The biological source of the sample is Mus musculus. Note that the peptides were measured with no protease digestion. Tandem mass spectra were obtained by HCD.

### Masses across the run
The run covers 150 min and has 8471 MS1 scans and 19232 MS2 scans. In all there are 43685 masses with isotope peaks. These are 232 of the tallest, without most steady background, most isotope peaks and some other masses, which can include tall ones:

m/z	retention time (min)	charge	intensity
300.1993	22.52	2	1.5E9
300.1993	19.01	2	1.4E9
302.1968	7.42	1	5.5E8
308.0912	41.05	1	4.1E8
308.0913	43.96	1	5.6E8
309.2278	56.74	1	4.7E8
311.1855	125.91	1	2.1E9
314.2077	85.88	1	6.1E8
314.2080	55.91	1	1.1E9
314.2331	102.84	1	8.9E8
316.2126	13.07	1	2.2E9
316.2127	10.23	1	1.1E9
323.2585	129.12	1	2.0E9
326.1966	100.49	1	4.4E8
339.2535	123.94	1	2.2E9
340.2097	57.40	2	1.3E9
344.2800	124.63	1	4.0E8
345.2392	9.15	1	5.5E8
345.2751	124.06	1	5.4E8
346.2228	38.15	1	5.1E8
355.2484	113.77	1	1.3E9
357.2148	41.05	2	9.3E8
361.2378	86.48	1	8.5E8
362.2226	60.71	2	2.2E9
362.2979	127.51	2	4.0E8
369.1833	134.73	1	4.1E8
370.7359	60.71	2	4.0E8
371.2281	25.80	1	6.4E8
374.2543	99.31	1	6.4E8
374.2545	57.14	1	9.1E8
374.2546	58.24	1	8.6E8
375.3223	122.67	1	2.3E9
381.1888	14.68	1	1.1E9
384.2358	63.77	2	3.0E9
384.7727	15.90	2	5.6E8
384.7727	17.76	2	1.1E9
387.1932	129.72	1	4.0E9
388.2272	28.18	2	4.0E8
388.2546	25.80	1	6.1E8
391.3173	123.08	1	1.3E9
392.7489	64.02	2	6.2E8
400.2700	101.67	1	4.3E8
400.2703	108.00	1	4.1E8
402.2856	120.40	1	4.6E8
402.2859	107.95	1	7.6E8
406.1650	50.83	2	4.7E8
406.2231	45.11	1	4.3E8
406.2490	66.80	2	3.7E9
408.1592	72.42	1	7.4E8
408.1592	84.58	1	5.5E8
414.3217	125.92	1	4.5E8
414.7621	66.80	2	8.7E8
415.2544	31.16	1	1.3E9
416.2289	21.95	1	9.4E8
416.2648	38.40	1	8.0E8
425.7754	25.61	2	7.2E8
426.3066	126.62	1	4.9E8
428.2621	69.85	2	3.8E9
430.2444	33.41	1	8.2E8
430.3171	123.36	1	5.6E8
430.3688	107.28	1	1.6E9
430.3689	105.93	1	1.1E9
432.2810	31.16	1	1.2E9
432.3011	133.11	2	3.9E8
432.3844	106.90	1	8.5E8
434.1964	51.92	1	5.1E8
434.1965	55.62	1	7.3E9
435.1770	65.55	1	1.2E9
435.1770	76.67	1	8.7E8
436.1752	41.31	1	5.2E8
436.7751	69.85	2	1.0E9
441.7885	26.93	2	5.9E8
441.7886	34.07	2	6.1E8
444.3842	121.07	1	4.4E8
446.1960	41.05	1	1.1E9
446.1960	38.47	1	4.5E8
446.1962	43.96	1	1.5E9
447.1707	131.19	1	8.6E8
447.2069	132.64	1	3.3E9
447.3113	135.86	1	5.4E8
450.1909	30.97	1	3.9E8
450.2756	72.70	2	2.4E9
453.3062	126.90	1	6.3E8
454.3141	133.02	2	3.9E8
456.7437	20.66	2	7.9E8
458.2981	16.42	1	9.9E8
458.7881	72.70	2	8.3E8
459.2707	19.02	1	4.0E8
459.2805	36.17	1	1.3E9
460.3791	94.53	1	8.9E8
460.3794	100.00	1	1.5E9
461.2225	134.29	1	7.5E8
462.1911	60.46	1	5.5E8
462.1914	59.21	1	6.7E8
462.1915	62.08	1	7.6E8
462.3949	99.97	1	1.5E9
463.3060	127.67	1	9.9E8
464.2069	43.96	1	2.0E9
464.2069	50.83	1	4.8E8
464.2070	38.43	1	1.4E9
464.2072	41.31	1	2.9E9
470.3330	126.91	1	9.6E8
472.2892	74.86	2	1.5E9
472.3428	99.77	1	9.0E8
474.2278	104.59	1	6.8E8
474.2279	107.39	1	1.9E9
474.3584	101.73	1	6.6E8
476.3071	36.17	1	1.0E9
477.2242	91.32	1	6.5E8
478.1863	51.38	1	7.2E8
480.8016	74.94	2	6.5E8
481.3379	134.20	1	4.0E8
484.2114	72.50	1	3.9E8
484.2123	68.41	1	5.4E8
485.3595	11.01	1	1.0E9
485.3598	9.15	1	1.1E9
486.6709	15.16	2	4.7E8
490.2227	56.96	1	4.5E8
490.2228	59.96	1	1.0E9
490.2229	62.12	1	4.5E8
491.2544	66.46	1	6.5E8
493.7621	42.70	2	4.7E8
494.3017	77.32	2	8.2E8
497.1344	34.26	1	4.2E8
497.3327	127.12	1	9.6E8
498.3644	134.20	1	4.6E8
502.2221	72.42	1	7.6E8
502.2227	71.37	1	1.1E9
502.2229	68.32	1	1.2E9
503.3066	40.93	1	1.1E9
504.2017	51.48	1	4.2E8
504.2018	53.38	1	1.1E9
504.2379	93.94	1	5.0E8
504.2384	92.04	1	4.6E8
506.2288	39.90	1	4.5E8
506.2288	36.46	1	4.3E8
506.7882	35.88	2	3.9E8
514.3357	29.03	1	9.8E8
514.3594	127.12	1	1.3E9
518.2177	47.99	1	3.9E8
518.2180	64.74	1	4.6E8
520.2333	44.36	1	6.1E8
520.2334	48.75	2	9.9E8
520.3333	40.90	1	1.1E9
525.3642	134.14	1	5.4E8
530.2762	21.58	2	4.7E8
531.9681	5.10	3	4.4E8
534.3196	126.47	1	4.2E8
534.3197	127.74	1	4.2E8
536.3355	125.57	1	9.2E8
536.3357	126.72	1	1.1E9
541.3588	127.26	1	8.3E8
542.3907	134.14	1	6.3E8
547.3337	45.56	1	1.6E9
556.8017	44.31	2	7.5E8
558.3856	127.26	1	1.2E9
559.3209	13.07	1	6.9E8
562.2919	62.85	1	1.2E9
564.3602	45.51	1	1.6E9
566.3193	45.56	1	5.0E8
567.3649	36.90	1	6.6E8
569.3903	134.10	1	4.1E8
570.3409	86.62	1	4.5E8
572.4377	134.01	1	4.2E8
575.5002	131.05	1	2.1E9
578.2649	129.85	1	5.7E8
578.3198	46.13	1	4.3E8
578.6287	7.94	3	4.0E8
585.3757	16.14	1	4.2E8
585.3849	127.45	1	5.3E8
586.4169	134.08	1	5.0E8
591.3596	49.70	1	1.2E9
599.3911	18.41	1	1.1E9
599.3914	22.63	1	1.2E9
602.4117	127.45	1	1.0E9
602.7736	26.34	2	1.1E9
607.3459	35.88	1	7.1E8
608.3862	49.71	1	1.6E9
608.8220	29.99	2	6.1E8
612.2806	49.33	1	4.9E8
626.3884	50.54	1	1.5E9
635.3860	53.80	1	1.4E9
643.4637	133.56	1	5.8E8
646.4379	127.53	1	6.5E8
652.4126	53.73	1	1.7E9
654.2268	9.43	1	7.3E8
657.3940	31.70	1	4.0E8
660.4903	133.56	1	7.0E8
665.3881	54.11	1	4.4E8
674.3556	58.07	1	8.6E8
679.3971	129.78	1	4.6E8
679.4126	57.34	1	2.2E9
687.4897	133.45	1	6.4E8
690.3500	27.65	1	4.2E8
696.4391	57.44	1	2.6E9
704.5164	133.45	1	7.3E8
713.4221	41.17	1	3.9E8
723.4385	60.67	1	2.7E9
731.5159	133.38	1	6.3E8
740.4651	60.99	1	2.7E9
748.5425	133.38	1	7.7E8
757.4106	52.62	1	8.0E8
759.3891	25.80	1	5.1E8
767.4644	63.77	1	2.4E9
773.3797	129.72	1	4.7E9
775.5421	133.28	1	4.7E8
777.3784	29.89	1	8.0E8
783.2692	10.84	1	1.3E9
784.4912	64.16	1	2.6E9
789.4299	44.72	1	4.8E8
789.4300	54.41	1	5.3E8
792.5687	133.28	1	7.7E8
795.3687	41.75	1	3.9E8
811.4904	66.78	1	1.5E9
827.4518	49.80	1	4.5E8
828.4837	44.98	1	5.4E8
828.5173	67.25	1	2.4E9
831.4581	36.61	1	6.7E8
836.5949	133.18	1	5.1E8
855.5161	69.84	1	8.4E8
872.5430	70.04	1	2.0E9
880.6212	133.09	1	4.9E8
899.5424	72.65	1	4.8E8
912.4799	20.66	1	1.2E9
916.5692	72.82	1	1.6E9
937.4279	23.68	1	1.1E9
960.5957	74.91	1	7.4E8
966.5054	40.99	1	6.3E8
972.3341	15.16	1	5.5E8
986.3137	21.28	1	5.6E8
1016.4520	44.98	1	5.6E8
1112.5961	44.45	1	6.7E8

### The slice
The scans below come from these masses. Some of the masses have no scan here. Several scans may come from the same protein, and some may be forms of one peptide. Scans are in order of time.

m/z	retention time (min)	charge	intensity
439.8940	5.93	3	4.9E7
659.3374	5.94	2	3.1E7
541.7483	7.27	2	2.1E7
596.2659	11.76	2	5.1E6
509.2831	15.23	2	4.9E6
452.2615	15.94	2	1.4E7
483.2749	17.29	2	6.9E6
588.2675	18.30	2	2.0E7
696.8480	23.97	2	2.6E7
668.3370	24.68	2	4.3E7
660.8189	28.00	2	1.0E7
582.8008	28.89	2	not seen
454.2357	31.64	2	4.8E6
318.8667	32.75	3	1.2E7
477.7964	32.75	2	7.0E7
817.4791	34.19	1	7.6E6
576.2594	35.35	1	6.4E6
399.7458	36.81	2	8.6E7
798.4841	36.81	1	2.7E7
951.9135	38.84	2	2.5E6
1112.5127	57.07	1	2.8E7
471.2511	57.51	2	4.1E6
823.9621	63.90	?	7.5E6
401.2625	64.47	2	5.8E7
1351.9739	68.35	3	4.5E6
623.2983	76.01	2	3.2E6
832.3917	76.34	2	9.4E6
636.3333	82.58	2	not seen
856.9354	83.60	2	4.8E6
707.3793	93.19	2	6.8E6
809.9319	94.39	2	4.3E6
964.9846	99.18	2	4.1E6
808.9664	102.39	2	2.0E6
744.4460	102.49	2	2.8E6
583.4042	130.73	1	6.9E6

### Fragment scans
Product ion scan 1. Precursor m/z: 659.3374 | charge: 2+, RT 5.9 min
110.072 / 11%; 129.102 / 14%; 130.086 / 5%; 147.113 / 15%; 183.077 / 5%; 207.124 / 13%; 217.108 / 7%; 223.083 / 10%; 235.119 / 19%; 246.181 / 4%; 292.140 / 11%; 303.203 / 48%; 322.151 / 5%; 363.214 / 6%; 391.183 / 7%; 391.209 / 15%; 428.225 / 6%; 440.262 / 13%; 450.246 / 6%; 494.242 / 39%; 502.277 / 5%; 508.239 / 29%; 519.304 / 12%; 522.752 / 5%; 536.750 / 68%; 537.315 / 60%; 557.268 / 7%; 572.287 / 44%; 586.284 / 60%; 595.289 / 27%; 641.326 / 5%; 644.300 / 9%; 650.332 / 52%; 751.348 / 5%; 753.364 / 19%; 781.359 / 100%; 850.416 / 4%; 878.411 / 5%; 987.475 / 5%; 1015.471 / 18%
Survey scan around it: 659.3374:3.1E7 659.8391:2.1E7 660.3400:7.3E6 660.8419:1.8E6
What each peak is:
| m/z | ion |
|---|---|
| 110.07 | immonium H |
| 129.10 | y1-H2O |
| 130.09 | y1-NH3 |
| 147.11 | y1 |
| 183.08 | b2-H2O |
| 207.12 | internal-HP-CO |
| 235.12 | internal-HP |
| 246.18 | y2 |
| 292.14 | internal-PHG |
| 303.20 | y3 |
| 322.15 | internal-SHP |
| 391.18 | b7++ |
| 391.21 | internal-PHGV |
| 428.23 | b4 |
| 440.26 | y4 |
| 508.24 | b9++ |
| 536.75 | b10++ |
| 537.32 | y5 |
| 557.27 | b5 |
| 586.28 | b11++ |
| 644.30 | b6 |
| 650.33 | prec-H2O++ |
| 753.36 | a7 |
| 781.36 | b7 |
| 850.42 | a8 |
| 878.41 | b8 |
| 987.48 | a9 |
| 1015.47 | b9 |
Hits:
1. [+42.0106]-SAARESHPHGVK (0.99)
Source protein: Small acidic protein (Smap, Q9R0P4)

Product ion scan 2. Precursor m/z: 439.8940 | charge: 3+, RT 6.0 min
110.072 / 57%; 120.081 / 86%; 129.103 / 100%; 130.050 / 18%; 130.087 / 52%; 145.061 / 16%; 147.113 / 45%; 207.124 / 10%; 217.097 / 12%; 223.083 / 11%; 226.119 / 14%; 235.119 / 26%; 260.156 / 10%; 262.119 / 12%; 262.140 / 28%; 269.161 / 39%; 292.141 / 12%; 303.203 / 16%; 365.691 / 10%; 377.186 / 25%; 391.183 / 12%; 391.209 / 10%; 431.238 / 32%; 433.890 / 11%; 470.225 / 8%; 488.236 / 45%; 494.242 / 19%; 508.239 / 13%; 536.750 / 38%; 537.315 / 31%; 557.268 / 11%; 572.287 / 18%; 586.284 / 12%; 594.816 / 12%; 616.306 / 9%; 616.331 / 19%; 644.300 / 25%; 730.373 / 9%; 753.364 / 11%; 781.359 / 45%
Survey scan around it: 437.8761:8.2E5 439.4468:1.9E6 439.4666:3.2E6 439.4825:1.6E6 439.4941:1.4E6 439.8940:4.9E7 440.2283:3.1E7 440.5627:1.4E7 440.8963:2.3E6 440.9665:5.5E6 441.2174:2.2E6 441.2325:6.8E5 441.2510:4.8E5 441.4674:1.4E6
The same neutral mass as scan 1, in a different charge state and at about the same time. Shared peaks include that scan's b7, b7++, b9++, b10++, b11++, y1, y3 and y5.
What each peak is:
| m/z | ion |
|---|---|
| 110.07 | immonium H |
| 129.10 | y1-H2O |
| 130.05 | b1 |
| 130.09 | y1-NH3 |
| 147.11 | y1 |
| 207.12 | internal-HP-CO |
| 235.12 | internal-HP |
| 269.16 | y5++ |
| 292.14 | internal-PHG |
| 303.20 | y3 |
| 391.18 | b7++ |
| 391.21 | internal-PHGV |
| 433.89 | prec-H2O+++ |
| 508.24 | b9++ |
| 536.75 | b10++ |
| 537.32 | y5 |
| 557.27 | b5 |
| 586.28 | b11++ |
| 594.82 | y11++ |
| 616.31 | a6 |
| 644.30 | b6 |
| 753.36 | a7 |
| 781.36 | b7 |
Hits:
1. [+42.0106]-SAARESHPHGVK (0.99)
Source protein: Small acidic protein (Smap, Q9R0P4)

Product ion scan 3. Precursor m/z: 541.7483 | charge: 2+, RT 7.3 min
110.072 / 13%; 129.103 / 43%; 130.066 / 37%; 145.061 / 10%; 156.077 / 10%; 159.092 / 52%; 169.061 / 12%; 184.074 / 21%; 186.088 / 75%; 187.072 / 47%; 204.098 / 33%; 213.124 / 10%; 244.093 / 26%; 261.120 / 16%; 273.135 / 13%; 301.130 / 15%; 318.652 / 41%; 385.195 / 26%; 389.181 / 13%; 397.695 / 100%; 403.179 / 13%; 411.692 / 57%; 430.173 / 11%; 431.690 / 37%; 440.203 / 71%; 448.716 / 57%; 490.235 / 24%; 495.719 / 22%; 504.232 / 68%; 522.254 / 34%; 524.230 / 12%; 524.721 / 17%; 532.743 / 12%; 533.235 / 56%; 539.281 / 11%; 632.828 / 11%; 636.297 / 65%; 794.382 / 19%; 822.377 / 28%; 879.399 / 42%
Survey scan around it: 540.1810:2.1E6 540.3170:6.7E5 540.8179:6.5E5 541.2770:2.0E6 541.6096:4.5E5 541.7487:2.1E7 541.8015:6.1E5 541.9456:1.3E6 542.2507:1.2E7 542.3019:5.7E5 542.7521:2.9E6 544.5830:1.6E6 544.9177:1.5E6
What each peak is:
| m/z | ion |
|---|---|
| 110.07 | immonium H |
| 159.09 | immonium W |
| 186.09 | y2-H2O |
| 187.07 | y2-NH3 |
| 204.10 | y2 |
| 244.09 | y3-NH3 |
| 261.12 | y3 |
| 273.14 | internal-NW-CO |
| 301.13 | internal-NW |
| 318.65 | b7++ |
| 385.20 | b5 |
| 403.18 | b8-NH3++ |
| 411.69 | b8++ |
| 430.17 | y4-NH3 |
| 431.69 | b9-NH3++ |
| 440.20 | b9++ |
| 495.72 | b10-NH3++ |
| 504.23 | b10++ |
| 522.25 | b6 |
| 532.74 | prec-H2O++ |
| 533.24 | prec-NH3++ |
| 636.30 | b7 |
| 794.38 | a8 |
| 822.38 | b8 |
| 879.40 | b9 |
Hits:
1. GGGGRHNWGQG (0.99)
Source protein: Derlin-1 (Derl1, Q99J56)

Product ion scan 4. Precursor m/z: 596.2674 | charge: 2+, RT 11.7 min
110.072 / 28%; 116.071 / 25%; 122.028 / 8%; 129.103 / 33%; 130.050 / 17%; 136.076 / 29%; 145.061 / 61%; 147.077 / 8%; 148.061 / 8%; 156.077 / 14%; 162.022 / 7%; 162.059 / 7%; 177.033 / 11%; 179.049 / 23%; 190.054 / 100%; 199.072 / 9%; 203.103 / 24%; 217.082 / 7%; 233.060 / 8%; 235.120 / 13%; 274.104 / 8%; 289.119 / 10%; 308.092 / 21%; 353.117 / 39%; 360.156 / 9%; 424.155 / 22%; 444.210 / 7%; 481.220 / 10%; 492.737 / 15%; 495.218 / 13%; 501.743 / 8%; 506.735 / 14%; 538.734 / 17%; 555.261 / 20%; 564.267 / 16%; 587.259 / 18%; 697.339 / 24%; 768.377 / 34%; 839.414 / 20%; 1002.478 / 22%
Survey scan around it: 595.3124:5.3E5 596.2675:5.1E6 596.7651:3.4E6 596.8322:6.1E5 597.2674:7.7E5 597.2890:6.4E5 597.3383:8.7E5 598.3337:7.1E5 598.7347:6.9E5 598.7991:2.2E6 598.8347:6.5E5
What each peak is:
| m/z | ion |
|---|---|
| 110.07 | immonium H |
| 116.07 | y1 |
| 136.08 | immonium Y |
| 145.06 | internal-GS |
| 162.06 | a1 |
| 190.05 | b1 |
| 203.10 | y2 |
| 289.12 | b2-CH4SO |
| 353.12 | b2 |
| 360.16 | b3-CH4SO |
| 424.16 | b3 |
| 492.74 | y10-H2O++ |
| 495.22 | b9++ |
| 501.74 | y10++ |
| 538.73 | b10++ |
| 564.27 | prec-CH4SO++ |
| 587.26 | prec-H2O++ |
| 697.34 | y7 |
| 768.38 | y8 |
| 839.41 | y9 |
| 1002.48 | y10 |
Hits:
1. [+42.0106]-M[+15.9949]YAAGSRGHSP (0.99)
Source protein: Cell surface hyaluronidase (Cemip2, Q5FWI3)

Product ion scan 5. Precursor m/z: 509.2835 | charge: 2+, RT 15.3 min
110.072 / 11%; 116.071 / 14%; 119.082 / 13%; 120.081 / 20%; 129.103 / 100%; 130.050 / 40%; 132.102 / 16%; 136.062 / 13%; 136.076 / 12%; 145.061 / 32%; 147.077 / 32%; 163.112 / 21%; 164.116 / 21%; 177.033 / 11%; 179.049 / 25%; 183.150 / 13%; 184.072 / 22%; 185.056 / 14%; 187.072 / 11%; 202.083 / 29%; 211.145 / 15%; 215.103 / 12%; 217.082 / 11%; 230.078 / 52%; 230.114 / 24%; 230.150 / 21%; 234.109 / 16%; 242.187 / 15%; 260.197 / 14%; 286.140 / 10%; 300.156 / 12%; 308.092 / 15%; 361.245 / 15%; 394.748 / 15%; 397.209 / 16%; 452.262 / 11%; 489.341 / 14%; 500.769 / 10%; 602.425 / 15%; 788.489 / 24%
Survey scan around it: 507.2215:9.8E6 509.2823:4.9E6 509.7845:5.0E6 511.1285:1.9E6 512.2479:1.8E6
What each peak is:
| m/z | ion |
|---|---|
| 132.10 | y1 |
| 202.08 | a2 |
| 230.08 | b2 |
| 242.19 | y2-H2O |
| 260.20 | y2 |
| 300.16 | internal-GEL |
| 361.25 | y3 |
| 394.75 | y7++ |
| 452.26 | y8++ |
| 489.34 | y4 |
| 500.77 | prec-NH3++ |
| 602.43 | y5 |
| 788.49 | y7 |
Hits:
1. NDGELKTKL (0.99)
Source protein: Solute carrier organic anion transporter family member 1A1 (Slco1a1, Q9QXZ6) (or a close relative)

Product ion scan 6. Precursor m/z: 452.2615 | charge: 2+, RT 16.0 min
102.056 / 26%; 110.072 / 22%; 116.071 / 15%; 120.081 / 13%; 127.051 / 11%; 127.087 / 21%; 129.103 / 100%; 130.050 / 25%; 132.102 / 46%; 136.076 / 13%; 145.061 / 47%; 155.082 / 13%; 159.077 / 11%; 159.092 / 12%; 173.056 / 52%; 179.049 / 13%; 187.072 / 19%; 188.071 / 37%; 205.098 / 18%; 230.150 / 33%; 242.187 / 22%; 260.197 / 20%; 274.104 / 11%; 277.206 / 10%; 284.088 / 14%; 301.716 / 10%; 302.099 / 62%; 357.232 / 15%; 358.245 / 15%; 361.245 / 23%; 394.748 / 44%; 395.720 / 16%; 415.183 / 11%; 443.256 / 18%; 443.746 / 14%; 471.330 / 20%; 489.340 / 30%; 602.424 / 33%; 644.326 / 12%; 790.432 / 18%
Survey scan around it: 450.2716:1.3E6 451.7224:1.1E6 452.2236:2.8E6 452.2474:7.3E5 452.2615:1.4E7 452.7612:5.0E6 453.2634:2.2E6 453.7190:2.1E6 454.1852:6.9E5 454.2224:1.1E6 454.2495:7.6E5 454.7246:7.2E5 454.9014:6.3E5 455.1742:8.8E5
Against scan 5, the neutral mass is about 114.04 Da lighter. Shared peaks include scan 5's y1, y2, y3, y4, y5 and y7++.
What each peak is:
| m/z | ion |
|---|---|
| 102.06 | immonium E |
| 132.10 | y1 |
| 145.06 | a2 |
| 159.08 | internal-GE-CO |
| 173.06 | b2 |
| 187.07 | internal-GE |
| 230.15 | internal-KT |
| 242.19 | y2-H2O |
| 260.20 | y2 |
| 274.10 | a3 |
| 284.09 | b3-H2O |
| 301.72 | y5++ |
| 302.10 | b3 |
| 357.23 | y6-H2O++ |
| 358.25 | internal-KTK |
| 361.25 | y3 |
| 394.75 | y7++ |
| 415.18 | b4 |
| 443.26 | prec-H2O++ |
| 443.75 | prec-NH3++ |
| 471.33 | y4-H2O |
| 489.34 | y4 |
| 602.42 | y5 |
| 644.33 | b6 |
Hits:
1. DGELKTKL (0.99)
Source protein: Solute carrier organic anion transporter family member 1A1 (Slco1a1, Q9QXZ6) (or a close relative)

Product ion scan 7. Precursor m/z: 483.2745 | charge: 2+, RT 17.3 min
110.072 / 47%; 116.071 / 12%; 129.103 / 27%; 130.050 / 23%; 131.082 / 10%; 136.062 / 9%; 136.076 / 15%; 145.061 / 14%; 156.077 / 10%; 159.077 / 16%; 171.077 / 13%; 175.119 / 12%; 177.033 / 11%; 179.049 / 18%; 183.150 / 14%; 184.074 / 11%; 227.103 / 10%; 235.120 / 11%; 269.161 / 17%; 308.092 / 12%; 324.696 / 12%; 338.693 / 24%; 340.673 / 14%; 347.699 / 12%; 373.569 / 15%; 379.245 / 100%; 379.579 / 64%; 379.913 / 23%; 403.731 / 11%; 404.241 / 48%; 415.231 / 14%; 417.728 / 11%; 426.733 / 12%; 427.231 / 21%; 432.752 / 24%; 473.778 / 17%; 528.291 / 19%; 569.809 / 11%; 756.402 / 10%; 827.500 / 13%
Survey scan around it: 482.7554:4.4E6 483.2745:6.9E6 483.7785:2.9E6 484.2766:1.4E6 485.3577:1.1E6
What each peak is:
| m/z | ion |
|---|---|
| 110.07 | immonium H |
| 131.08 | a2 |
| 159.08 | b2 |
| 269.16 | y2 |
| 404.24 | y7++ |
| 417.73 | b8++ |
| 432.75 | y8++ |
Hits:
1. TGPEKIAHI (0.98)
Source protein: Far upstream element-binding protein 2 (Khsrp, Q3U0V1)

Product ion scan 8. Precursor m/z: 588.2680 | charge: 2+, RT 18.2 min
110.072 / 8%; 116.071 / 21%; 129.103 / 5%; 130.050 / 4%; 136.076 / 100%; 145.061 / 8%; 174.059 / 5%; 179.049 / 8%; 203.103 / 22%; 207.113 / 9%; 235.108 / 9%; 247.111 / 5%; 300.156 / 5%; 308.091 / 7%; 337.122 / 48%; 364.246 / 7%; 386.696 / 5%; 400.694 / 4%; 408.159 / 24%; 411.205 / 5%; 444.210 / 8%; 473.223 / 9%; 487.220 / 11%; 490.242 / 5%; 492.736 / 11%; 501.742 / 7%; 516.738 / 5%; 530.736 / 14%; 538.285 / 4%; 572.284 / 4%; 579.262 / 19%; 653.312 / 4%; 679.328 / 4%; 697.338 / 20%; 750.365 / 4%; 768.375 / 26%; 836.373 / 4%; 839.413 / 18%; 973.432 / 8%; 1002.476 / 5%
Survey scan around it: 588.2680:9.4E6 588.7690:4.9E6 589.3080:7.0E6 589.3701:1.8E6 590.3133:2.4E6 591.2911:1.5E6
Against scan 4, this peptide measures about 16.00 Da lighter. The peaks in common include that scan's y1, y2, y7, y8, y9, y10 and y10++. Shifted by that mass, divided by the ion's charge: that scan's b1 to 174.06, b2 to 337.12, b3 to 408.16, b9++ to 487.22, b10++ to 530.74.
What each peak is:
| m/z | ion |
|---|---|
| 110.07 | immonium H |
| 116.07 | y1 |
| 136.08 | immonium Y |
| 145.06 | internal-GS |
| 174.06 | b1 |
| 203.10 | y2 |
| 207.11 | internal-YA-CO |
| 235.11 | internal-YA |
| 337.12 | b2 |
| 408.16 | b3 |
| 411.21 | y9-H2O++ |
| 487.22 | b9++ |
| 492.74 | y10-H2O++ |
| 501.74 | y10++ |
| 530.74 | b10++ |
| 579.26 | prec-H2O++ |
| 679.33 | y7-H2O |
| 697.34 | y7 |
| 750.37 | y8-H2O |
| 768.38 | y8 |
| 836.37 | b8 |
| 839.41 | y9 |
| 973.43 | b9 |
| 1002.48 | y10 |
Hits:
1. [+42.0106]-MYAAGSRGHSP (0.99)
Source protein: Cell surface hyaluronidase (Cemip2, Q5FWI3)

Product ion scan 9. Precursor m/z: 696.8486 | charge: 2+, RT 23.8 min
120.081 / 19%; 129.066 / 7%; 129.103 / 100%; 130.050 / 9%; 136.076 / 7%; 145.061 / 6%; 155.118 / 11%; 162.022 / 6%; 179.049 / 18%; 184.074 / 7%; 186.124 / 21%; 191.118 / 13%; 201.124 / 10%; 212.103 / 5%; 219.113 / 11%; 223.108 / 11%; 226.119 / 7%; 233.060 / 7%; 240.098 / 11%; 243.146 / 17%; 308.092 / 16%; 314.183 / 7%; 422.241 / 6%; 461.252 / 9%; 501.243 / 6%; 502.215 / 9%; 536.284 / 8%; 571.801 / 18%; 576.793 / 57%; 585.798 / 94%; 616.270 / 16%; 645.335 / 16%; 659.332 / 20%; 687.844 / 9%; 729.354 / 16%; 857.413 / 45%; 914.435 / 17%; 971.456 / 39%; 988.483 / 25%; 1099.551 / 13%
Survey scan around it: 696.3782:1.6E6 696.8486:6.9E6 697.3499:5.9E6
What each peak is:
| m/z | ion |
|---|---|
| 120.08 | immonium F |
| 130.05 | b1 |
| 186.12 | internal-GK |
| 191.12 | internal-AF-CO |
| 219.11 | internal-AF |
| 223.11 | y2 |
| 240.10 | b2-H2O |
| 243.15 | internal-GGK |
| 314.18 | internal-GGKA |
| 422.24 | y4 |
| 501.24 | b4 |
| 536.28 | y6 |
| 576.79 | b11-H2O++ |
| 585.80 | b11++ |
| 616.27 | b5 |
| 659.33 | b12++ |
| 687.84 | prec-H2O++ |
| 729.35 | b6 |
| 857.41 | b7 |
| 914.44 | b8 |
| 971.46 | b9 |
| 1099.55 | b10 |
Hits:
1. [+42.0106]-SQSRDLQGGKAFG (0.99)
Source protein: Allograft inflammatory factor 1 (Aif1, O70200)

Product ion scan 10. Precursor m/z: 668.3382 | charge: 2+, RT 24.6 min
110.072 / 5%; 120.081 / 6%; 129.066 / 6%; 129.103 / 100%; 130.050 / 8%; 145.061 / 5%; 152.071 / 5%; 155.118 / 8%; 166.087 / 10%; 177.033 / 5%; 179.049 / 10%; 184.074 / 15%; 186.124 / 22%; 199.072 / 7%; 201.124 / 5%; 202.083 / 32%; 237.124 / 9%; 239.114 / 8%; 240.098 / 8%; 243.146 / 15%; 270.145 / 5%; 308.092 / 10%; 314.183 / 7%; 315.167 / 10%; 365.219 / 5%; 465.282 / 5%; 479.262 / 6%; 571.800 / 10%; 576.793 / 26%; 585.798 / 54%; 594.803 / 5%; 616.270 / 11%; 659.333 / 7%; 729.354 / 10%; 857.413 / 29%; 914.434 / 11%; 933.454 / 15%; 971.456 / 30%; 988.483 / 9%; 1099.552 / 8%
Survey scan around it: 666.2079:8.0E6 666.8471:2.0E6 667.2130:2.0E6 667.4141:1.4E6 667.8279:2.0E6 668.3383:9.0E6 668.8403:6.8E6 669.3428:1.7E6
Relative to scan 9, this peptide measures about 57.02 Da lighter. The peaks in common include that scan's b1, b5, b6, b7, b8, b9, b10 and b11++. Moved by the same mass: scan 9's y2 to 166.09 (y1 here), y4 to 365.22 (y3 here), y6 to 479.26 (y5 here).
What each peak is:
| m/z | ion |
|---|---|
| 120.08 | immonium F |
| 130.05 | b1 |
| 166.09 | y1 |
| 186.12 | internal-GK |
| 237.12 | y2 |
| 240.10 | b2-H2O |
| 243.15 | internal-GGK |
| 314.18 | internal-GGKA |
| 365.22 | y3 |
| 479.26 | y5 |
| 576.79 | b11-H2O++ |
| 585.80 | b11++ |
| 616.27 | b5 |
| 659.33 | prec-H2O++ |
| 729.35 | b6 |
| 857.41 | b7 |
| 914.43 | b8 |
| 971.46 | b9 |
| 1099.55 | b10 |
Hits:
1. [+42.0106]-SQSRDLQGGKAF (0.99)
Source protein: Allograft inflammatory factor 1 (Aif1, O70200)

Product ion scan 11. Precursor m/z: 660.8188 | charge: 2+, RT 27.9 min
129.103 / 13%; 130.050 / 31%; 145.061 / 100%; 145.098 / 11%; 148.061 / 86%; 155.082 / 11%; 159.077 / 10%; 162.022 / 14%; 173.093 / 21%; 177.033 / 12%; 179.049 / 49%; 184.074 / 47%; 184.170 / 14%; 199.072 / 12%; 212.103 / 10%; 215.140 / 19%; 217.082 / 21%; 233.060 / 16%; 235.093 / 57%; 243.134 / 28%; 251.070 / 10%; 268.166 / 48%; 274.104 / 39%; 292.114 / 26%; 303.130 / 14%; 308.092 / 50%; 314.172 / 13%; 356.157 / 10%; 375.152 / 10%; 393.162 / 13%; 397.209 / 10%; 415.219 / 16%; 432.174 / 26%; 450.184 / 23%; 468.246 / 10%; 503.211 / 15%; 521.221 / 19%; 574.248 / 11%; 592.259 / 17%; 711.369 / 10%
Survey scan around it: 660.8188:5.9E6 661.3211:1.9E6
What each peak is:
| m/z | ion |
|---|---|
| 130.05 | y1-H2O |
| 145.06 | internal-GS |
| 145.10 | a2 |
| 148.06 | y1 |
| 155.08 | b2-H2O |
| 159.08 | internal-GT |
| 173.09 | b2 |
| 215.14 | internal-TL |
| 217.08 | y2-H2O |
| 235.09 | y2 |
| 243.13 | internal-LE |
| 268.17 | b3-H2O |
| 274.10 | y3-H2O |
| 292.11 | y3 |
| 303.13 | internal-GTGS |
| 314.17 | internal-LEA |
| 375.15 | y4-H2O |
| 393.16 | y4 |
| 397.21 | b4-H2O |
| 415.22 | b4 |
| 432.17 | y5-H2O |
| 450.18 | y5 |
| 468.25 | b5-H2O |
| 503.21 | y6-H2O |
| 521.22 | y6 |
| 574.25 | y7-H2O |
| 592.26 | y7 |
| 711.37 | b8-H2O |
Hits:
1. ATLEAGSVAAGTGSE (0.99)
Source protein: Transmembrane protein 238 (Tmem238, A9JSM3)

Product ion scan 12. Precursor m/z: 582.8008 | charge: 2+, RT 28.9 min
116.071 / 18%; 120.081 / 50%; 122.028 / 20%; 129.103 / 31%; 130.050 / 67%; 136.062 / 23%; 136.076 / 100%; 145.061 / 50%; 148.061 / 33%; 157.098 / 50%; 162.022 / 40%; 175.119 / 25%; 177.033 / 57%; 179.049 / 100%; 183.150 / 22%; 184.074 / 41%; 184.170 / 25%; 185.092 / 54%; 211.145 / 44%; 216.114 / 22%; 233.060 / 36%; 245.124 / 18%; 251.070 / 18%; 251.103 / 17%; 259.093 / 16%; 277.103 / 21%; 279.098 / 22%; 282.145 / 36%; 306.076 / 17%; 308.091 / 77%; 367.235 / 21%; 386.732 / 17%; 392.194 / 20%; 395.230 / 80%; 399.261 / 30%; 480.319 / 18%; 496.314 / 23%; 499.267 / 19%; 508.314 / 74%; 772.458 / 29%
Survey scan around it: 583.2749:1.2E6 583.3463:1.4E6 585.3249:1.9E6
What each peak is:
| m/z | ion |
|---|---|
| 129.10 | y1-H2O |
| 136.08 | immonium Y |
| 251.10 | a2 |
| 279.10 | b2 |
| 386.73 | y7++ |
| 772.46 | y7 |
Hits:
1. YDNPQSISLK (0.35)
2. another sequence or form (0.65)
Source protein: Di-N-acetylchitobiase (Ctbs, Q8R242), if the peptide is right

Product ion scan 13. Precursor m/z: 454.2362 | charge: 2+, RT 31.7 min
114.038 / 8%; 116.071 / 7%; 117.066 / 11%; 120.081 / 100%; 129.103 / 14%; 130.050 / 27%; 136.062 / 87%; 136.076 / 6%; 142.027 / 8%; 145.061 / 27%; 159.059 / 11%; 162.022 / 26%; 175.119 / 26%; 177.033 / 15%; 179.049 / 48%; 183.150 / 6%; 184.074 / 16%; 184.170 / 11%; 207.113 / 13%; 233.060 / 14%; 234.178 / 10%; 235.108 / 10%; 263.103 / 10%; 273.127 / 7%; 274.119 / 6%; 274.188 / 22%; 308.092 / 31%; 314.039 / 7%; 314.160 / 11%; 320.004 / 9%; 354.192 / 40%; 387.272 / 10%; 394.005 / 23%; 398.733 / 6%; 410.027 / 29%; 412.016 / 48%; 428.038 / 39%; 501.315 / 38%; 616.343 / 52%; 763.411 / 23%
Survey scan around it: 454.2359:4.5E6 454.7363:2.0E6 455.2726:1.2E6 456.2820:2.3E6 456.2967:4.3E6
What each peak is:
| m/z | ion |
|---|---|
| 117.07 | a2 |
| 120.08 | immonium F |
| 145.06 | b2 |
| 175.12 | y1 |
| 274.12 | b3-H2O |
| 274.19 | y2 |
| 387.27 | y3 |
| 501.32 | y4 |
| 616.34 | y5 |
| 763.41 | y6 |
Hits:
1. GSFDNIVR (0.98)
Source protein: 3-ketodihydrosphingosine reductase (Kdsr, Q6GV12)

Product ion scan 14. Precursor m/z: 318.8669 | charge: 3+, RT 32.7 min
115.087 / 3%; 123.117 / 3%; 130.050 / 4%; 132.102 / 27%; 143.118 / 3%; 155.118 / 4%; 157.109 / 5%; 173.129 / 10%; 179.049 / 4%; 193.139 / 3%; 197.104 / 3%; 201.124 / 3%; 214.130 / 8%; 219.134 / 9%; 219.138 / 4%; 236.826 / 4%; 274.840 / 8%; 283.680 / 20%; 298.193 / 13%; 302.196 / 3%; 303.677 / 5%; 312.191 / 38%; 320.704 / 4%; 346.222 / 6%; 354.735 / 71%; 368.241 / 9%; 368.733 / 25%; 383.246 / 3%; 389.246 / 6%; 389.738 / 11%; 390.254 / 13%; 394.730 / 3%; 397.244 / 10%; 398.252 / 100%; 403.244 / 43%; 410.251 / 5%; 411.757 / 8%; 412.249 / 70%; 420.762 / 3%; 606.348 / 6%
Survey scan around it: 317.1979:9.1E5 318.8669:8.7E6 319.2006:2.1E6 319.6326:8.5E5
What each peak is:
| m/z | ion |
|---|---|
| 132.10 | y1 |
| 197.10 | b2-NH3 |
| 201.12 | y2-H2O |
| 214.13 | b2 |
| 219.13 | y2 |
| 283.68 | b5++ |
| 303.68 | b6-NH3++ |
| 312.19 | b6++ |
| 368.73 | b7++ |
| 403.24 | b8-H2O++ |
| 410.25 | b4 |
| 412.25 | b8++ |
| 606.35 | b6-NH3 |
Hits:
1. RGPVRGISI (0.99)
Source protein: Small ribosomal subunit protein eS17 (Rps17, P63276)

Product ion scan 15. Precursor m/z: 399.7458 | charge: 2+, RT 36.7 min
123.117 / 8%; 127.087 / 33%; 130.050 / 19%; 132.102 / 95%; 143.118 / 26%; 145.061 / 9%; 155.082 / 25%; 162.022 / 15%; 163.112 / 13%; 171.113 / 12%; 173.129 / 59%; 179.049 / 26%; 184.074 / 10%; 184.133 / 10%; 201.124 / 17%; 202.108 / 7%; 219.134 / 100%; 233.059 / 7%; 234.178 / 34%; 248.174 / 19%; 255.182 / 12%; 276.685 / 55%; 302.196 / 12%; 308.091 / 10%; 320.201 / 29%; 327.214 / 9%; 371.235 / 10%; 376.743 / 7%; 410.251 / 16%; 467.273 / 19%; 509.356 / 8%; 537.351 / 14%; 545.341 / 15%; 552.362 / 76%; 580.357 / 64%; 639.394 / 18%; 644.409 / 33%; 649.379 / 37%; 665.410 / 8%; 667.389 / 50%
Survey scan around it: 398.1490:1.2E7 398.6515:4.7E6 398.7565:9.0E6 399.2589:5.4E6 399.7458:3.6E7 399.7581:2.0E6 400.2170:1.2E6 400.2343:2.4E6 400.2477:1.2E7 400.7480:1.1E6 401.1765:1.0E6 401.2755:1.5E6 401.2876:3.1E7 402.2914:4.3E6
What each peak is:
| m/z | ion |
|---|---|
| 127.09 | a2 |
| 132.10 | y1 |
| 143.12 | internal-GI-CO |
| 155.08 | b2 |
| 171.11 | internal-GI |
| 201.12 | y2-H2O |
| 219.13 | y2 |
| 327.21 | internal-RGI |
| 371.24 | y7++ |
| 410.25 | b4 |
| 467.27 | b5 |
| 545.34 | y5 |
| 552.36 | a6 |
| 580.36 | b6 |
| 639.39 | a7 |
| 644.41 | y6 |
| 649.38 | b7-H2O |
| 667.39 | b7 |
Hits:
1. GPVRGISI (0.99)
Source protein: Small ribosomal subunit protein eS17 (Rps17, P63276)

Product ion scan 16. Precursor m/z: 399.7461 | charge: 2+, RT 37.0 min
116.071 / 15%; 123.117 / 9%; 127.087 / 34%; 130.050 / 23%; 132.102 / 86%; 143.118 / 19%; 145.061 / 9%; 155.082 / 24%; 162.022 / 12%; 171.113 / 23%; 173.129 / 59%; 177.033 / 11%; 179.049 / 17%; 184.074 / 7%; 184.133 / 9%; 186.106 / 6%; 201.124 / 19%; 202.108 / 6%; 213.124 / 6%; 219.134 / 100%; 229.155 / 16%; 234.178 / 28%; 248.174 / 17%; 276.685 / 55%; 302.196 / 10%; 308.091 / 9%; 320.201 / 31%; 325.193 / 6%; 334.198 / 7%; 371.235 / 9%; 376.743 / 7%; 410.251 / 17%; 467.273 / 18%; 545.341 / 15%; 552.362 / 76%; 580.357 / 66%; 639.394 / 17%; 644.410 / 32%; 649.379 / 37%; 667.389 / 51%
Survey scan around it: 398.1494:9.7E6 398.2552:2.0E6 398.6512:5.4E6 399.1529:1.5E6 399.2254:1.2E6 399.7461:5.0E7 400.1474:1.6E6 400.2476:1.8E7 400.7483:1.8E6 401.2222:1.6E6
Same precursor as scan 15 and at about the same time. The peaks in common include that scan's b5, b6, b7, y1, y2, y5, y6 and y7++.
What each peak is:
| m/z | ion |
|---|---|
| 127.09 | a2 |
| 132.10 | y1 |
| 143.12 | internal-GI-CO |
| 155.08 | b2 |
| 171.11 | internal-GI |
| 201.12 | y2-H2O |
| 219.13 | y2 |
| 325.19 | b7-H2O++ |
| 334.20 | b7++ |
| 371.24 | y7++ |
| 410.25 | b4 |
| 467.27 | b5 |
| 545.34 | y5 |
| 552.36 | a6 |
| 580.36 | b6 |
| 639.39 | a7 |
| 644.41 | y6 |
| 649.38 | b7-H2O |
| 667.39 | b7 |
Hits:
1. GPVRGISI (0.98)
Source protein: Small ribosomal subunit protein eS17 (Rps17, P63276)

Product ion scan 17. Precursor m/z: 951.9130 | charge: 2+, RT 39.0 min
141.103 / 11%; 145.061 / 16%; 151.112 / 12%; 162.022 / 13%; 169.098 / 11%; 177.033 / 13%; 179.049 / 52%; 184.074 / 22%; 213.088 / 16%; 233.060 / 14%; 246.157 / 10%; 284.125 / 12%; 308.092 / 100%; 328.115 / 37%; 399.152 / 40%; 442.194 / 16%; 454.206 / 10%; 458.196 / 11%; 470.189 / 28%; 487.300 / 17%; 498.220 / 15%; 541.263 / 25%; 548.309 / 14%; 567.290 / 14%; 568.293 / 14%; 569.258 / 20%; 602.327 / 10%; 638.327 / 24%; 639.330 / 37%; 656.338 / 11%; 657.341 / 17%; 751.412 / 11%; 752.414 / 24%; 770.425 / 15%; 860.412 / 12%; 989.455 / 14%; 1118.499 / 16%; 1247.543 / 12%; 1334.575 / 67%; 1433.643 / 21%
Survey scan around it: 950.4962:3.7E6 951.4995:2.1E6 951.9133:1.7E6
What each peak is:
| m/z | ion |
|---|---|
| 141.10 | a2 |
| 169.10 | b2 |
| 246.16 | y2 |
| 284.13 | b3 |
| 328.12 | internal-PDD |
| 399.15 | b4 |
| 442.19 | a5 |
| 470.19 | b5 |
| 487.30 | y4 |
| 498.22 | internal-PDDAV |
| 541.26 | a6 |
| 569.26 | b6 |
| 602.33 | y5 |
| 860.41 | y7 |
| 989.46 | y8 |
| 1118.50 | y9 |
| 1247.54 | y10 |
| 1334.58 | y11 |
| 1433.64 | y12 |
Hits:
1. APDDAVSEEEEEDQLRA (0.99)
Source protein: Peroxisomal leader peptide-processing protease (Tysnd1, Q9DBA6)

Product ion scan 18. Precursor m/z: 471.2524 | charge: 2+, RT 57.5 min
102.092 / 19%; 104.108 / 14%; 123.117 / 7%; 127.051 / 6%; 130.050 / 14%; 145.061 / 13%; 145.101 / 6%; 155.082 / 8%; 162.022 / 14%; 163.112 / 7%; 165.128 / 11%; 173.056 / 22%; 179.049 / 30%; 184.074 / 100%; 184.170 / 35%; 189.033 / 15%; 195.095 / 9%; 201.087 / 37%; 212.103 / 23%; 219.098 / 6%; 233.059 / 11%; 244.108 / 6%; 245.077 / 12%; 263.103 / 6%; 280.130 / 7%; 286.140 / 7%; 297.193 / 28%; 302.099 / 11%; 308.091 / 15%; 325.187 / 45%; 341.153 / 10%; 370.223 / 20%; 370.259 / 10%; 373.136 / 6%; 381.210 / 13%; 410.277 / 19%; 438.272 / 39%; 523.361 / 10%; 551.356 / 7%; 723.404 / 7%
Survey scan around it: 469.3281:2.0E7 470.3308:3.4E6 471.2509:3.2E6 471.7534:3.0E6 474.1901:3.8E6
What each peak is:
| m/z | ion |
|---|---|
| 155.08 | b2 |
| 201.09 | y2-H2O |
| 212.10 | b3 |
| 219.10 | y2 |
| 286.14 | internal-LGD |
| 297.19 | a4 |
| 302.10 | internal-GDE |
| 325.19 | b4 |
| 373.14 | y4-H2O |
| 410.28 | a5 |
| 438.27 | b5 |
| 523.36 | a6 |
| 551.36 | b6 |
| 723.40 | b8 |
Hits:
1. PGGLLLGDEA (0.99)
Source protein: Peroxiredoxin-6 (Prdx6, O08709)

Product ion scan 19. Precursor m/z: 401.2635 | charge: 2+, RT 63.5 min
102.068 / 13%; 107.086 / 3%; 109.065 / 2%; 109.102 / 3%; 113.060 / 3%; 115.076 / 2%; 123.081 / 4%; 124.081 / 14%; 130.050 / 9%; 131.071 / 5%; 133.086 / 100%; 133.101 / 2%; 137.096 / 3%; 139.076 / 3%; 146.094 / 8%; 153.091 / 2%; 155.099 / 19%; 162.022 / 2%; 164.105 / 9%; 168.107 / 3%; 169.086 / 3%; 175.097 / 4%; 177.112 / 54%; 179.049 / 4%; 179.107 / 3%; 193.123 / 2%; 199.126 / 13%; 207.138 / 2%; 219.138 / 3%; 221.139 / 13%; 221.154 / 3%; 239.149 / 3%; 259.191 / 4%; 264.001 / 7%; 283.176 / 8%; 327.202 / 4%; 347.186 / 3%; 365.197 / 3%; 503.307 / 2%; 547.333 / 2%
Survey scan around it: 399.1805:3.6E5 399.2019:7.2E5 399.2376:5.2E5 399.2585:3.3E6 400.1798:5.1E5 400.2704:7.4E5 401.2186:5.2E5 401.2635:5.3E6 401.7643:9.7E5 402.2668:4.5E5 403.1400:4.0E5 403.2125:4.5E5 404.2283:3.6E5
What each peak is: none made
Hits: unassigned

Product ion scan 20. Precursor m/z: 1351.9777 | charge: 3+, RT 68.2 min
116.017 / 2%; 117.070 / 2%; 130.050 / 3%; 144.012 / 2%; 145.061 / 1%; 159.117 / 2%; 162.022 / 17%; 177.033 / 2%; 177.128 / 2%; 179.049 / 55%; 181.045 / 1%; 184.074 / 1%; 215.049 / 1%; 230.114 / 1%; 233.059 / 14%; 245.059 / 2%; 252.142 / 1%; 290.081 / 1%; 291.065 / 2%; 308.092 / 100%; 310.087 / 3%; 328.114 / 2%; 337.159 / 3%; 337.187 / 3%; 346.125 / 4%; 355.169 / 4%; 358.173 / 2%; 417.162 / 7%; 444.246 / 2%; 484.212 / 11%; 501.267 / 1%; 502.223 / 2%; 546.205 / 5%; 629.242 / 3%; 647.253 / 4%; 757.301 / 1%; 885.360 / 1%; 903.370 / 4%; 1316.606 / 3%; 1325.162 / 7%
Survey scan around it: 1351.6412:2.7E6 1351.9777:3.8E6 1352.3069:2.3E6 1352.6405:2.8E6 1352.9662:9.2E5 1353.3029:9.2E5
What each peak is: none made
Hits: none found

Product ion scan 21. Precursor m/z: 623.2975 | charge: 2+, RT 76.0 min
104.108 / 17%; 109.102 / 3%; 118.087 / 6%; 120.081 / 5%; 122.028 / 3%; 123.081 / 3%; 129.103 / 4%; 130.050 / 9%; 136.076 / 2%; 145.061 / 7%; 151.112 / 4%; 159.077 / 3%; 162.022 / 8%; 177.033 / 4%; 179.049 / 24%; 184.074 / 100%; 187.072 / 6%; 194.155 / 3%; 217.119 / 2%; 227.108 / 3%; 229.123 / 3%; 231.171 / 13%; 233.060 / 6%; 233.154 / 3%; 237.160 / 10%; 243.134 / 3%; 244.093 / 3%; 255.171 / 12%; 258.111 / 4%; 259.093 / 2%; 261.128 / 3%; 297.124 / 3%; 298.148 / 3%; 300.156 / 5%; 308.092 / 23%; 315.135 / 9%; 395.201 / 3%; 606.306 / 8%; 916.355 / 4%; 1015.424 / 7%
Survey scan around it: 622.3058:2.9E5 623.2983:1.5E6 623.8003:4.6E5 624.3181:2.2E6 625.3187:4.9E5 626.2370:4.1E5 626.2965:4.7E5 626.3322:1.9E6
What each peak is:
| m/z | ion |
|---|---|
| 118.09 | y1 |
| 159.08 | a2 |
| 187.07 | b2 |
| 231.17 | y2 |
| 300.16 | b3 |
| 916.36 | b8 |
| 1015.42 | b9 |
Hits:
1. DALEEEDNVLV (0.90)
Source protein: Protein disulfide-isomerase (P4hb, P09103)

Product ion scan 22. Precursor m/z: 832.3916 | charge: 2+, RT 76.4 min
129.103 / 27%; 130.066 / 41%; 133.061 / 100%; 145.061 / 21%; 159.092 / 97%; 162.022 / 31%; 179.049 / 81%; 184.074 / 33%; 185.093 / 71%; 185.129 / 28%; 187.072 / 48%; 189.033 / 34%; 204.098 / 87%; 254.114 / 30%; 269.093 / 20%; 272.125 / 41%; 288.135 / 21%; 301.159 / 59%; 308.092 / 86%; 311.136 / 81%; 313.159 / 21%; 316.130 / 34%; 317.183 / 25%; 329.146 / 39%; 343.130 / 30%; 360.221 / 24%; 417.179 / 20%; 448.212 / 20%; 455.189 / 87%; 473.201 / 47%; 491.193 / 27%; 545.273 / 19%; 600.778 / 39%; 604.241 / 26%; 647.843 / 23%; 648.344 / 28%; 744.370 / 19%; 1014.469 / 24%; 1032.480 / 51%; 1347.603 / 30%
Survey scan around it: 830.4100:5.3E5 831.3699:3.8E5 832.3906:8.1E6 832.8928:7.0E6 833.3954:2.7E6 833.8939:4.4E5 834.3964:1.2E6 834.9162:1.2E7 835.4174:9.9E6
What each peak is:
| m/z | ion |
|---|---|
| 133.06 | y1 |
| 145.06 | internal-SG |
| 159.09 | immonium W |
| 185.09 | b2 |
| 185.13 | internal-LA |
| 187.07 | y2-NH3 |
| 204.10 | y2 |
| 254.11 | b3-H2O |
| 272.13 | b3 |
| 288.14 | internal-TW |
| 311.14 | b4-H2O |
| 316.13 | internal-WE |
| 317.18 | y3 |
| 329.15 | b4 |
| 417.18 | internal-TWE |
| 455.19 | b6-H2O |
| 473.20 | b6 |
| 545.27 | internal-KTWE |
| 600.78 | b12-H2O++ |
| 604.24 | b7 |
| 1014.47 | b11-H2O |
| 1032.48 | b11 |
| 1347.60 | b13 |
Hits:
1. [+42.0106]-AASGSGMAQKTWELAN (0.99)
Source protein: COP9 signalosome complex subunit 5 (Cops5, O35864)

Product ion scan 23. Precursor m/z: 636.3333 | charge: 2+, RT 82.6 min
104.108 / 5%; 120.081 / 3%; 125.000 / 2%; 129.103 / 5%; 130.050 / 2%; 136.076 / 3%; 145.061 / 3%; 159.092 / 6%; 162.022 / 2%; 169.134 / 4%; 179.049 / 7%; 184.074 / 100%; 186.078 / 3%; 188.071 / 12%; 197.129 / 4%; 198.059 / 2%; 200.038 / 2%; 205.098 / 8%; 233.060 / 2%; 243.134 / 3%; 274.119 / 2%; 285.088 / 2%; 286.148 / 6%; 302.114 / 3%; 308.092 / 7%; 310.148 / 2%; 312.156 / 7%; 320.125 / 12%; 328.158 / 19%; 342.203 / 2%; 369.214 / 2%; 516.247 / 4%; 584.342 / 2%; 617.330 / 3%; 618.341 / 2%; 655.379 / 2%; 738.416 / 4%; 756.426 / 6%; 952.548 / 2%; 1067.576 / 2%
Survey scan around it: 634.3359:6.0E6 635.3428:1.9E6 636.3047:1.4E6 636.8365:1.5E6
What each peak is:
| m/z | ion |
|---|---|
| 159.09 | immonium W |
| 205.10 | y1 |
| 302.11 | y2-H2O |
| 320.13 | y2 |
| 516.25 | y4 |
| 584.34 | b6 |
| 655.38 | b7 |
| 738.42 | b8-H2O |
| 756.43 | b8 |
| 952.55 | b10 |
| 1067.58 | b11 |
Hits:
1. TGTKPVATPVDW (0.90)
Source protein: Peroxiredoxin-6 (Prdx6, O08709)

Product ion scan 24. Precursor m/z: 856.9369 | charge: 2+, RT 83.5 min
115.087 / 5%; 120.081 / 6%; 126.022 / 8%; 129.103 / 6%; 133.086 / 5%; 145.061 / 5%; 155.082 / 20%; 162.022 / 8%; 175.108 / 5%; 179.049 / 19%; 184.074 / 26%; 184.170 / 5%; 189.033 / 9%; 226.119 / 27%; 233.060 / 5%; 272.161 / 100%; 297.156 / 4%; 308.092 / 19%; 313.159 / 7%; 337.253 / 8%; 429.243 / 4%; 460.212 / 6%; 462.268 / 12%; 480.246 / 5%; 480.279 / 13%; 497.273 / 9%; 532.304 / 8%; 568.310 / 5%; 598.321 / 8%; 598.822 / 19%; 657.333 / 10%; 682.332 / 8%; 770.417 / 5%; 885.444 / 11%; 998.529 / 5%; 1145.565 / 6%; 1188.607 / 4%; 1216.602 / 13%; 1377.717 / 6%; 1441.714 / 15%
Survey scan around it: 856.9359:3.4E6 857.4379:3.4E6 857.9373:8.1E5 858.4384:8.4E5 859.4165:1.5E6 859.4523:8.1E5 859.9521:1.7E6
What each peak is:
| m/z | ion |
|---|---|
| 175.11 | y2 |
| 272.16 | y3 |
| 297.16 | internal-APQ |
| 480.25 | y5-NH3 |
| 497.27 | y5 |
| 568.31 | y6 |
| 657.33 | b6 |
| 770.42 | b7 |
| 885.44 | b8 |
| 998.53 | b9 |
| 1145.57 | b10 |
| 1188.61 | a11 |
| 1216.60 | b11 |
| 1377.72 | b13-CH4SO |
| 1441.71 | b13 |
Hits:
1. ARNLSDIDLM[+15.9949]APQPGV (0.99)
Source protein: Mitochondrial import receptor subunit TOM6 homolog (Tomm6, Q9CQN3)

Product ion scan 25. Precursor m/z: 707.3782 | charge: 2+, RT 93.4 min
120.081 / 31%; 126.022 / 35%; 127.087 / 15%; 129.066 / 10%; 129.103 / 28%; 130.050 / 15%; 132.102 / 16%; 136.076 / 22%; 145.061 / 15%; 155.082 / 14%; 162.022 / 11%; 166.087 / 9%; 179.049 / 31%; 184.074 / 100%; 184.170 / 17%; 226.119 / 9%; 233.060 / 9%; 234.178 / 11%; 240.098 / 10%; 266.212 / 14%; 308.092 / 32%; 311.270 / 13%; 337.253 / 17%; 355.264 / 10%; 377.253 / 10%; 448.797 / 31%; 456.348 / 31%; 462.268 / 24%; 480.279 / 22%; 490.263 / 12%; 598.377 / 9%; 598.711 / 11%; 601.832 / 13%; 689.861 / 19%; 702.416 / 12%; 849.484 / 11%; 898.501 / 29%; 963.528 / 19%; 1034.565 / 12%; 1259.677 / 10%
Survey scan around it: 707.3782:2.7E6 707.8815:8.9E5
What each peak is:
| m/z | ion |
|---|---|
| 120.08 | immonium F |
| 127.09 | a2 |
| 155.08 | b2 |
| 490.26 | y4 |
| 601.83 | y11++ |
| 702.42 | y6 |
| 849.48 | y7 |
| 963.53 | y8 |
| 1034.57 | y9 |
| 1259.68 | y12 |
Hits:
1. GPGPAANFLVSVER (0.99)
Source protein: Alpha-N-acetylglucosaminidase (Naglu, O88325)

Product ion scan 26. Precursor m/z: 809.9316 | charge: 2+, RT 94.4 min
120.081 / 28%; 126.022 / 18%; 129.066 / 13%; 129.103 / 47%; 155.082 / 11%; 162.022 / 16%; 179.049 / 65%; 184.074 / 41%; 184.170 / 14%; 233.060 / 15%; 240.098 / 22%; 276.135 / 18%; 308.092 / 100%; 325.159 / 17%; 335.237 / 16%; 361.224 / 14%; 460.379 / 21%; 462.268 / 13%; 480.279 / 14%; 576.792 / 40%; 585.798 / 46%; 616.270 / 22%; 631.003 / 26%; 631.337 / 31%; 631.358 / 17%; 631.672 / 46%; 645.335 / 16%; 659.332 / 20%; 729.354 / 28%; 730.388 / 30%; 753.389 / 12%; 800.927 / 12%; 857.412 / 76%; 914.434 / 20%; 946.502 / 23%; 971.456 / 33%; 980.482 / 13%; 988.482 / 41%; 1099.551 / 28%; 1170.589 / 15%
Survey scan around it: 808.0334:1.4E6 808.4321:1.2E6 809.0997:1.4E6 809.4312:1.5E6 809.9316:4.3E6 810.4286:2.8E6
Against scan 9, the neutral mass is about 226.17 Da heavier. The peaks in common include scan 9's b5, b6, b7, b8, b9, b10, b11++ and b12++.
What each peak is:
| m/z | ion |
|---|---|
| 120.08 | immonium F |
| 240.10 | b2-H2O |
| 276.14 | internal-AFG |
| 576.79 | b11-H2O++ |
| 585.80 | b11++ |
| 616.27 | b5 |
| 659.33 | b12++ |
| 729.35 | b6 |
| 800.93 | prec-H2O++ |
| 857.41 | b7 |
| 914.43 | b8 |
| 971.46 | b9 |
| 1099.55 | b10 |
| 1170.59 | b11 |
Hits:
1. [+42.0106]-SQSRDLQGGKAFGLL (0.99)
Source protein: Allograft inflammatory factor 1 (Aif1, O70200)

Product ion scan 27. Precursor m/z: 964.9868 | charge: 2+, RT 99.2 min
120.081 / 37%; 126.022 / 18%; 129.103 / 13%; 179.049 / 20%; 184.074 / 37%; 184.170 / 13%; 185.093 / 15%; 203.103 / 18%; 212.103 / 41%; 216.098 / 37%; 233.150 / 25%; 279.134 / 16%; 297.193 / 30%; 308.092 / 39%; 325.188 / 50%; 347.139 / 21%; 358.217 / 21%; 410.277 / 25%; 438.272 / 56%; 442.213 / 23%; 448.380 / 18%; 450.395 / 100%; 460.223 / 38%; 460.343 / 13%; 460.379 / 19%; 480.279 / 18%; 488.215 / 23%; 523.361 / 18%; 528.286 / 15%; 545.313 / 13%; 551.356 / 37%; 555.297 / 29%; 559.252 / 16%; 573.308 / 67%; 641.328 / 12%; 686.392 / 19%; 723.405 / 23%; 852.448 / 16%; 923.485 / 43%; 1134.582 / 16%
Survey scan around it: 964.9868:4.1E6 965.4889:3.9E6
Against scan 18, this peptide measures about 987.47 Da heavier. Recurring here: scan 18's b3, b4, b5, b6 and b8.
What each peak is:
| m/z | ion |
|---|---|
| 120.08 | immonium F |
| 212.10 | b3 |
| 233.15 | y2 |
| 297.19 | a4 |
| 325.19 | b4 |
| 410.28 | a5 |
| 438.27 | b5 |
| 488.22 | internal-PNFE |
| 523.36 | a6 |
| 551.36 | b6 |
| 559.25 | internal-PNFEA |
| 723.41 | b8 |
| 852.45 | b9 |
| 923.49 | b10 |
| 1134.58 | b12 |
Hits:
1. PGGLLLGDEAPNFEANTTI (0.99)
Source protein: Peroxiredoxin-6 (Prdx6, O08709)

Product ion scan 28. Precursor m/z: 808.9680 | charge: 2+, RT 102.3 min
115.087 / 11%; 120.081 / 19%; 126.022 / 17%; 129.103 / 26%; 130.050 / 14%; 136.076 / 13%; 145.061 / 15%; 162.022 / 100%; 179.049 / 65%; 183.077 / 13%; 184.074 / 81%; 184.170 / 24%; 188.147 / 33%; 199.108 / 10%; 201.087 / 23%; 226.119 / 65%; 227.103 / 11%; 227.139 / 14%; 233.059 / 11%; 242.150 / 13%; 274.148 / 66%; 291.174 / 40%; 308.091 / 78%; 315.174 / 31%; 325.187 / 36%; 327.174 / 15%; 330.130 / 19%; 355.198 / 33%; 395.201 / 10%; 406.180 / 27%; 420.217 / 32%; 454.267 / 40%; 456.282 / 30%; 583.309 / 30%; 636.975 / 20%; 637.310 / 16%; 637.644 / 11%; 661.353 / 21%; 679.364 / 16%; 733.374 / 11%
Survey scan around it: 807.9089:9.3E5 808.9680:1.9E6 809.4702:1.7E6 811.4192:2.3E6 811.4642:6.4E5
What each peak is:
| m/z | ion |
|---|---|
| 199.11 | a2 |
| 227.10 | b2 |
| 456.28 | y4 |
Hits:
1. EPAPQVLLELAPQVL (0.60)
2. another sequence or form (0.40)

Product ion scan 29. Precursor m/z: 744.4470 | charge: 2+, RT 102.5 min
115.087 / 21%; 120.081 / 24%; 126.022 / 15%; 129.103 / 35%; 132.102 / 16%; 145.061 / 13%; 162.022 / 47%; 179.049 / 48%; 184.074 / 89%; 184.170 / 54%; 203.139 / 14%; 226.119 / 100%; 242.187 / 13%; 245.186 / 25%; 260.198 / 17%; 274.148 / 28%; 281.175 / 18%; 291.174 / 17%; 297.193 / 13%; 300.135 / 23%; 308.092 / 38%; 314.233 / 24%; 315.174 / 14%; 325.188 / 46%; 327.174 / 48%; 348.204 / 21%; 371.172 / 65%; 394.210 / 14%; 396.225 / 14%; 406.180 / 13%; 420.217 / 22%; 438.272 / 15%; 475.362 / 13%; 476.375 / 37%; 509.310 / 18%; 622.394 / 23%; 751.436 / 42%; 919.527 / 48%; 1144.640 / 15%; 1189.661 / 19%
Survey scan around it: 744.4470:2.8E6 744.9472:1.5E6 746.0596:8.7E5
What each peak is:
| m/z | ion |
|---|---|
| 132.10 | y1 |
| 245.19 | y2 |
| 396.23 | b4 |
| 509.31 | b5 |
| 622.39 | b6 |
| 751.44 | b7 |
| 919.53 | b9 |
| 1144.64 | b11 |
Hits:
1. APQVLLEPAPQVLL (0.99)
Source protein: Signal transducer and activator of transcription 2 (Stat2, Q9WVL2)

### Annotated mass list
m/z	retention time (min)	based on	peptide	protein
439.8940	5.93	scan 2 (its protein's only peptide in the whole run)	[+42.0106]-SAARESHPHGVK	Smap (rests on one peptide)
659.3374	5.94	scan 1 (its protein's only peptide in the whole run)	[+42.0106]-SAARESHPHGVK	Smap (rests on one peptide)
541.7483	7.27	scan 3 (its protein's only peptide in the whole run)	GGGGRHNWGQG	Derl1 (rests on one peptide)
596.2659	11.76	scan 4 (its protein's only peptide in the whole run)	[+42.0106]-M[+15.9949]YAAGSRGHSP	Cemip2 (rests on one peptide)
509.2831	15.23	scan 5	NDGELKTKL	Slco1a1 (or a close relative)
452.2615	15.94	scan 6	DGELKTKL	Slco1a1 (or a close relative)
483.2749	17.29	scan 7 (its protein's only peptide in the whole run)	TGPEKIAHI	Khsrp (rests on one peptide)
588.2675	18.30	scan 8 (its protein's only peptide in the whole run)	[+42.0106]-MYAAGSRGHSP	Cemip2 (rests on one peptide)
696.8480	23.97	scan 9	[+42.0106]-SQSRDLQGGKAFG	Aif1
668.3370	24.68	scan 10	[+42.0106]-SQSRDLQGGKAF	Aif1
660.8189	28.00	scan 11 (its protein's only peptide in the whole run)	ATLEAGSVAAGTGSE	Tmem238 (rests on one peptide)
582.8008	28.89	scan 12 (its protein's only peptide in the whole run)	YDNPQSISLK (only a guess)	Ctbs, if the peptide is right (rests on one peptide)
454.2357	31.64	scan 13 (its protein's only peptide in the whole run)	GSFDNIVR	Kdsr (rests on one peptide)
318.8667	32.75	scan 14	RGPVRGISI	Rps17
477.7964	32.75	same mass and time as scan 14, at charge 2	RGPVRGISI	Rps17
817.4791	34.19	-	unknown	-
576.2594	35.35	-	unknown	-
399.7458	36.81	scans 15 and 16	GPVRGISI	Rps17
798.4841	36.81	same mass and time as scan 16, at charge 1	GPVRGISI	Rps17
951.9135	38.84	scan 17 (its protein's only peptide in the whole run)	APDDAVSEEEEEDQLRA	Tysnd1 (rests on one peptide)
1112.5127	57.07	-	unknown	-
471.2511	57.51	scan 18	PGGLLLGDEA	Prdx6
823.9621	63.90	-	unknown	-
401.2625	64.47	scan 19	probably an ethoxylated polymer, one of a series with steps of C2H4O	-
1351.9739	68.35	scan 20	unknown	-
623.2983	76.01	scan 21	DALEEEDNVLV	P4hb
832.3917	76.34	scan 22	[+42.0106]-AASGSGMAQKTWELAN	Cops5
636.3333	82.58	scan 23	TGTKPVATPVDW	Prdx6
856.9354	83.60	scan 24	ARNLSDIDLM[+15.9949]APQPGV	Tomm6
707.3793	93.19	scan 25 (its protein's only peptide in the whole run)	GPGPAANFLVSVER	Naglu (rests on one peptide)
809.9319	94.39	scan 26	[+42.0106]-SQSRDLQGGKAFGLL	Aif1
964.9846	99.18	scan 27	PGGLLLGDEAPNFEANTTI	Prdx6
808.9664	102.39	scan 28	EPAPQVLLELAPQVL (uncertain)	-
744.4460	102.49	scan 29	APQVLLEPAPQVLL	Stat2
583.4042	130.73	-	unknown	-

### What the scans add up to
- Scans 5 and 6: 2 peptides of Solute carrier organic anion transporter family member 1A1 (Slco1a1, Q9QXZ6). These scans cover residues 662-670 of its 670 residues. Each could also come from a close relative.
- Scans 9, 10 and 26: 3 peptides of Allograft inflammatory factor 1 (Aif1, O70200). These scans cover residues 2-16 of its 147 residues.
- Scans 14, 15 and 16: 2 peptides of Small ribosomal subunit protein eS17 (Rps17, P63276). These scans cover residues 63-71 of its 135 residues.
- Scans 18, 23 and 27: 3 peptides of Peroxiredoxin-6 (Prdx6, O08709). These scans cover residues 2-20 and 170-181 of its 224 residues.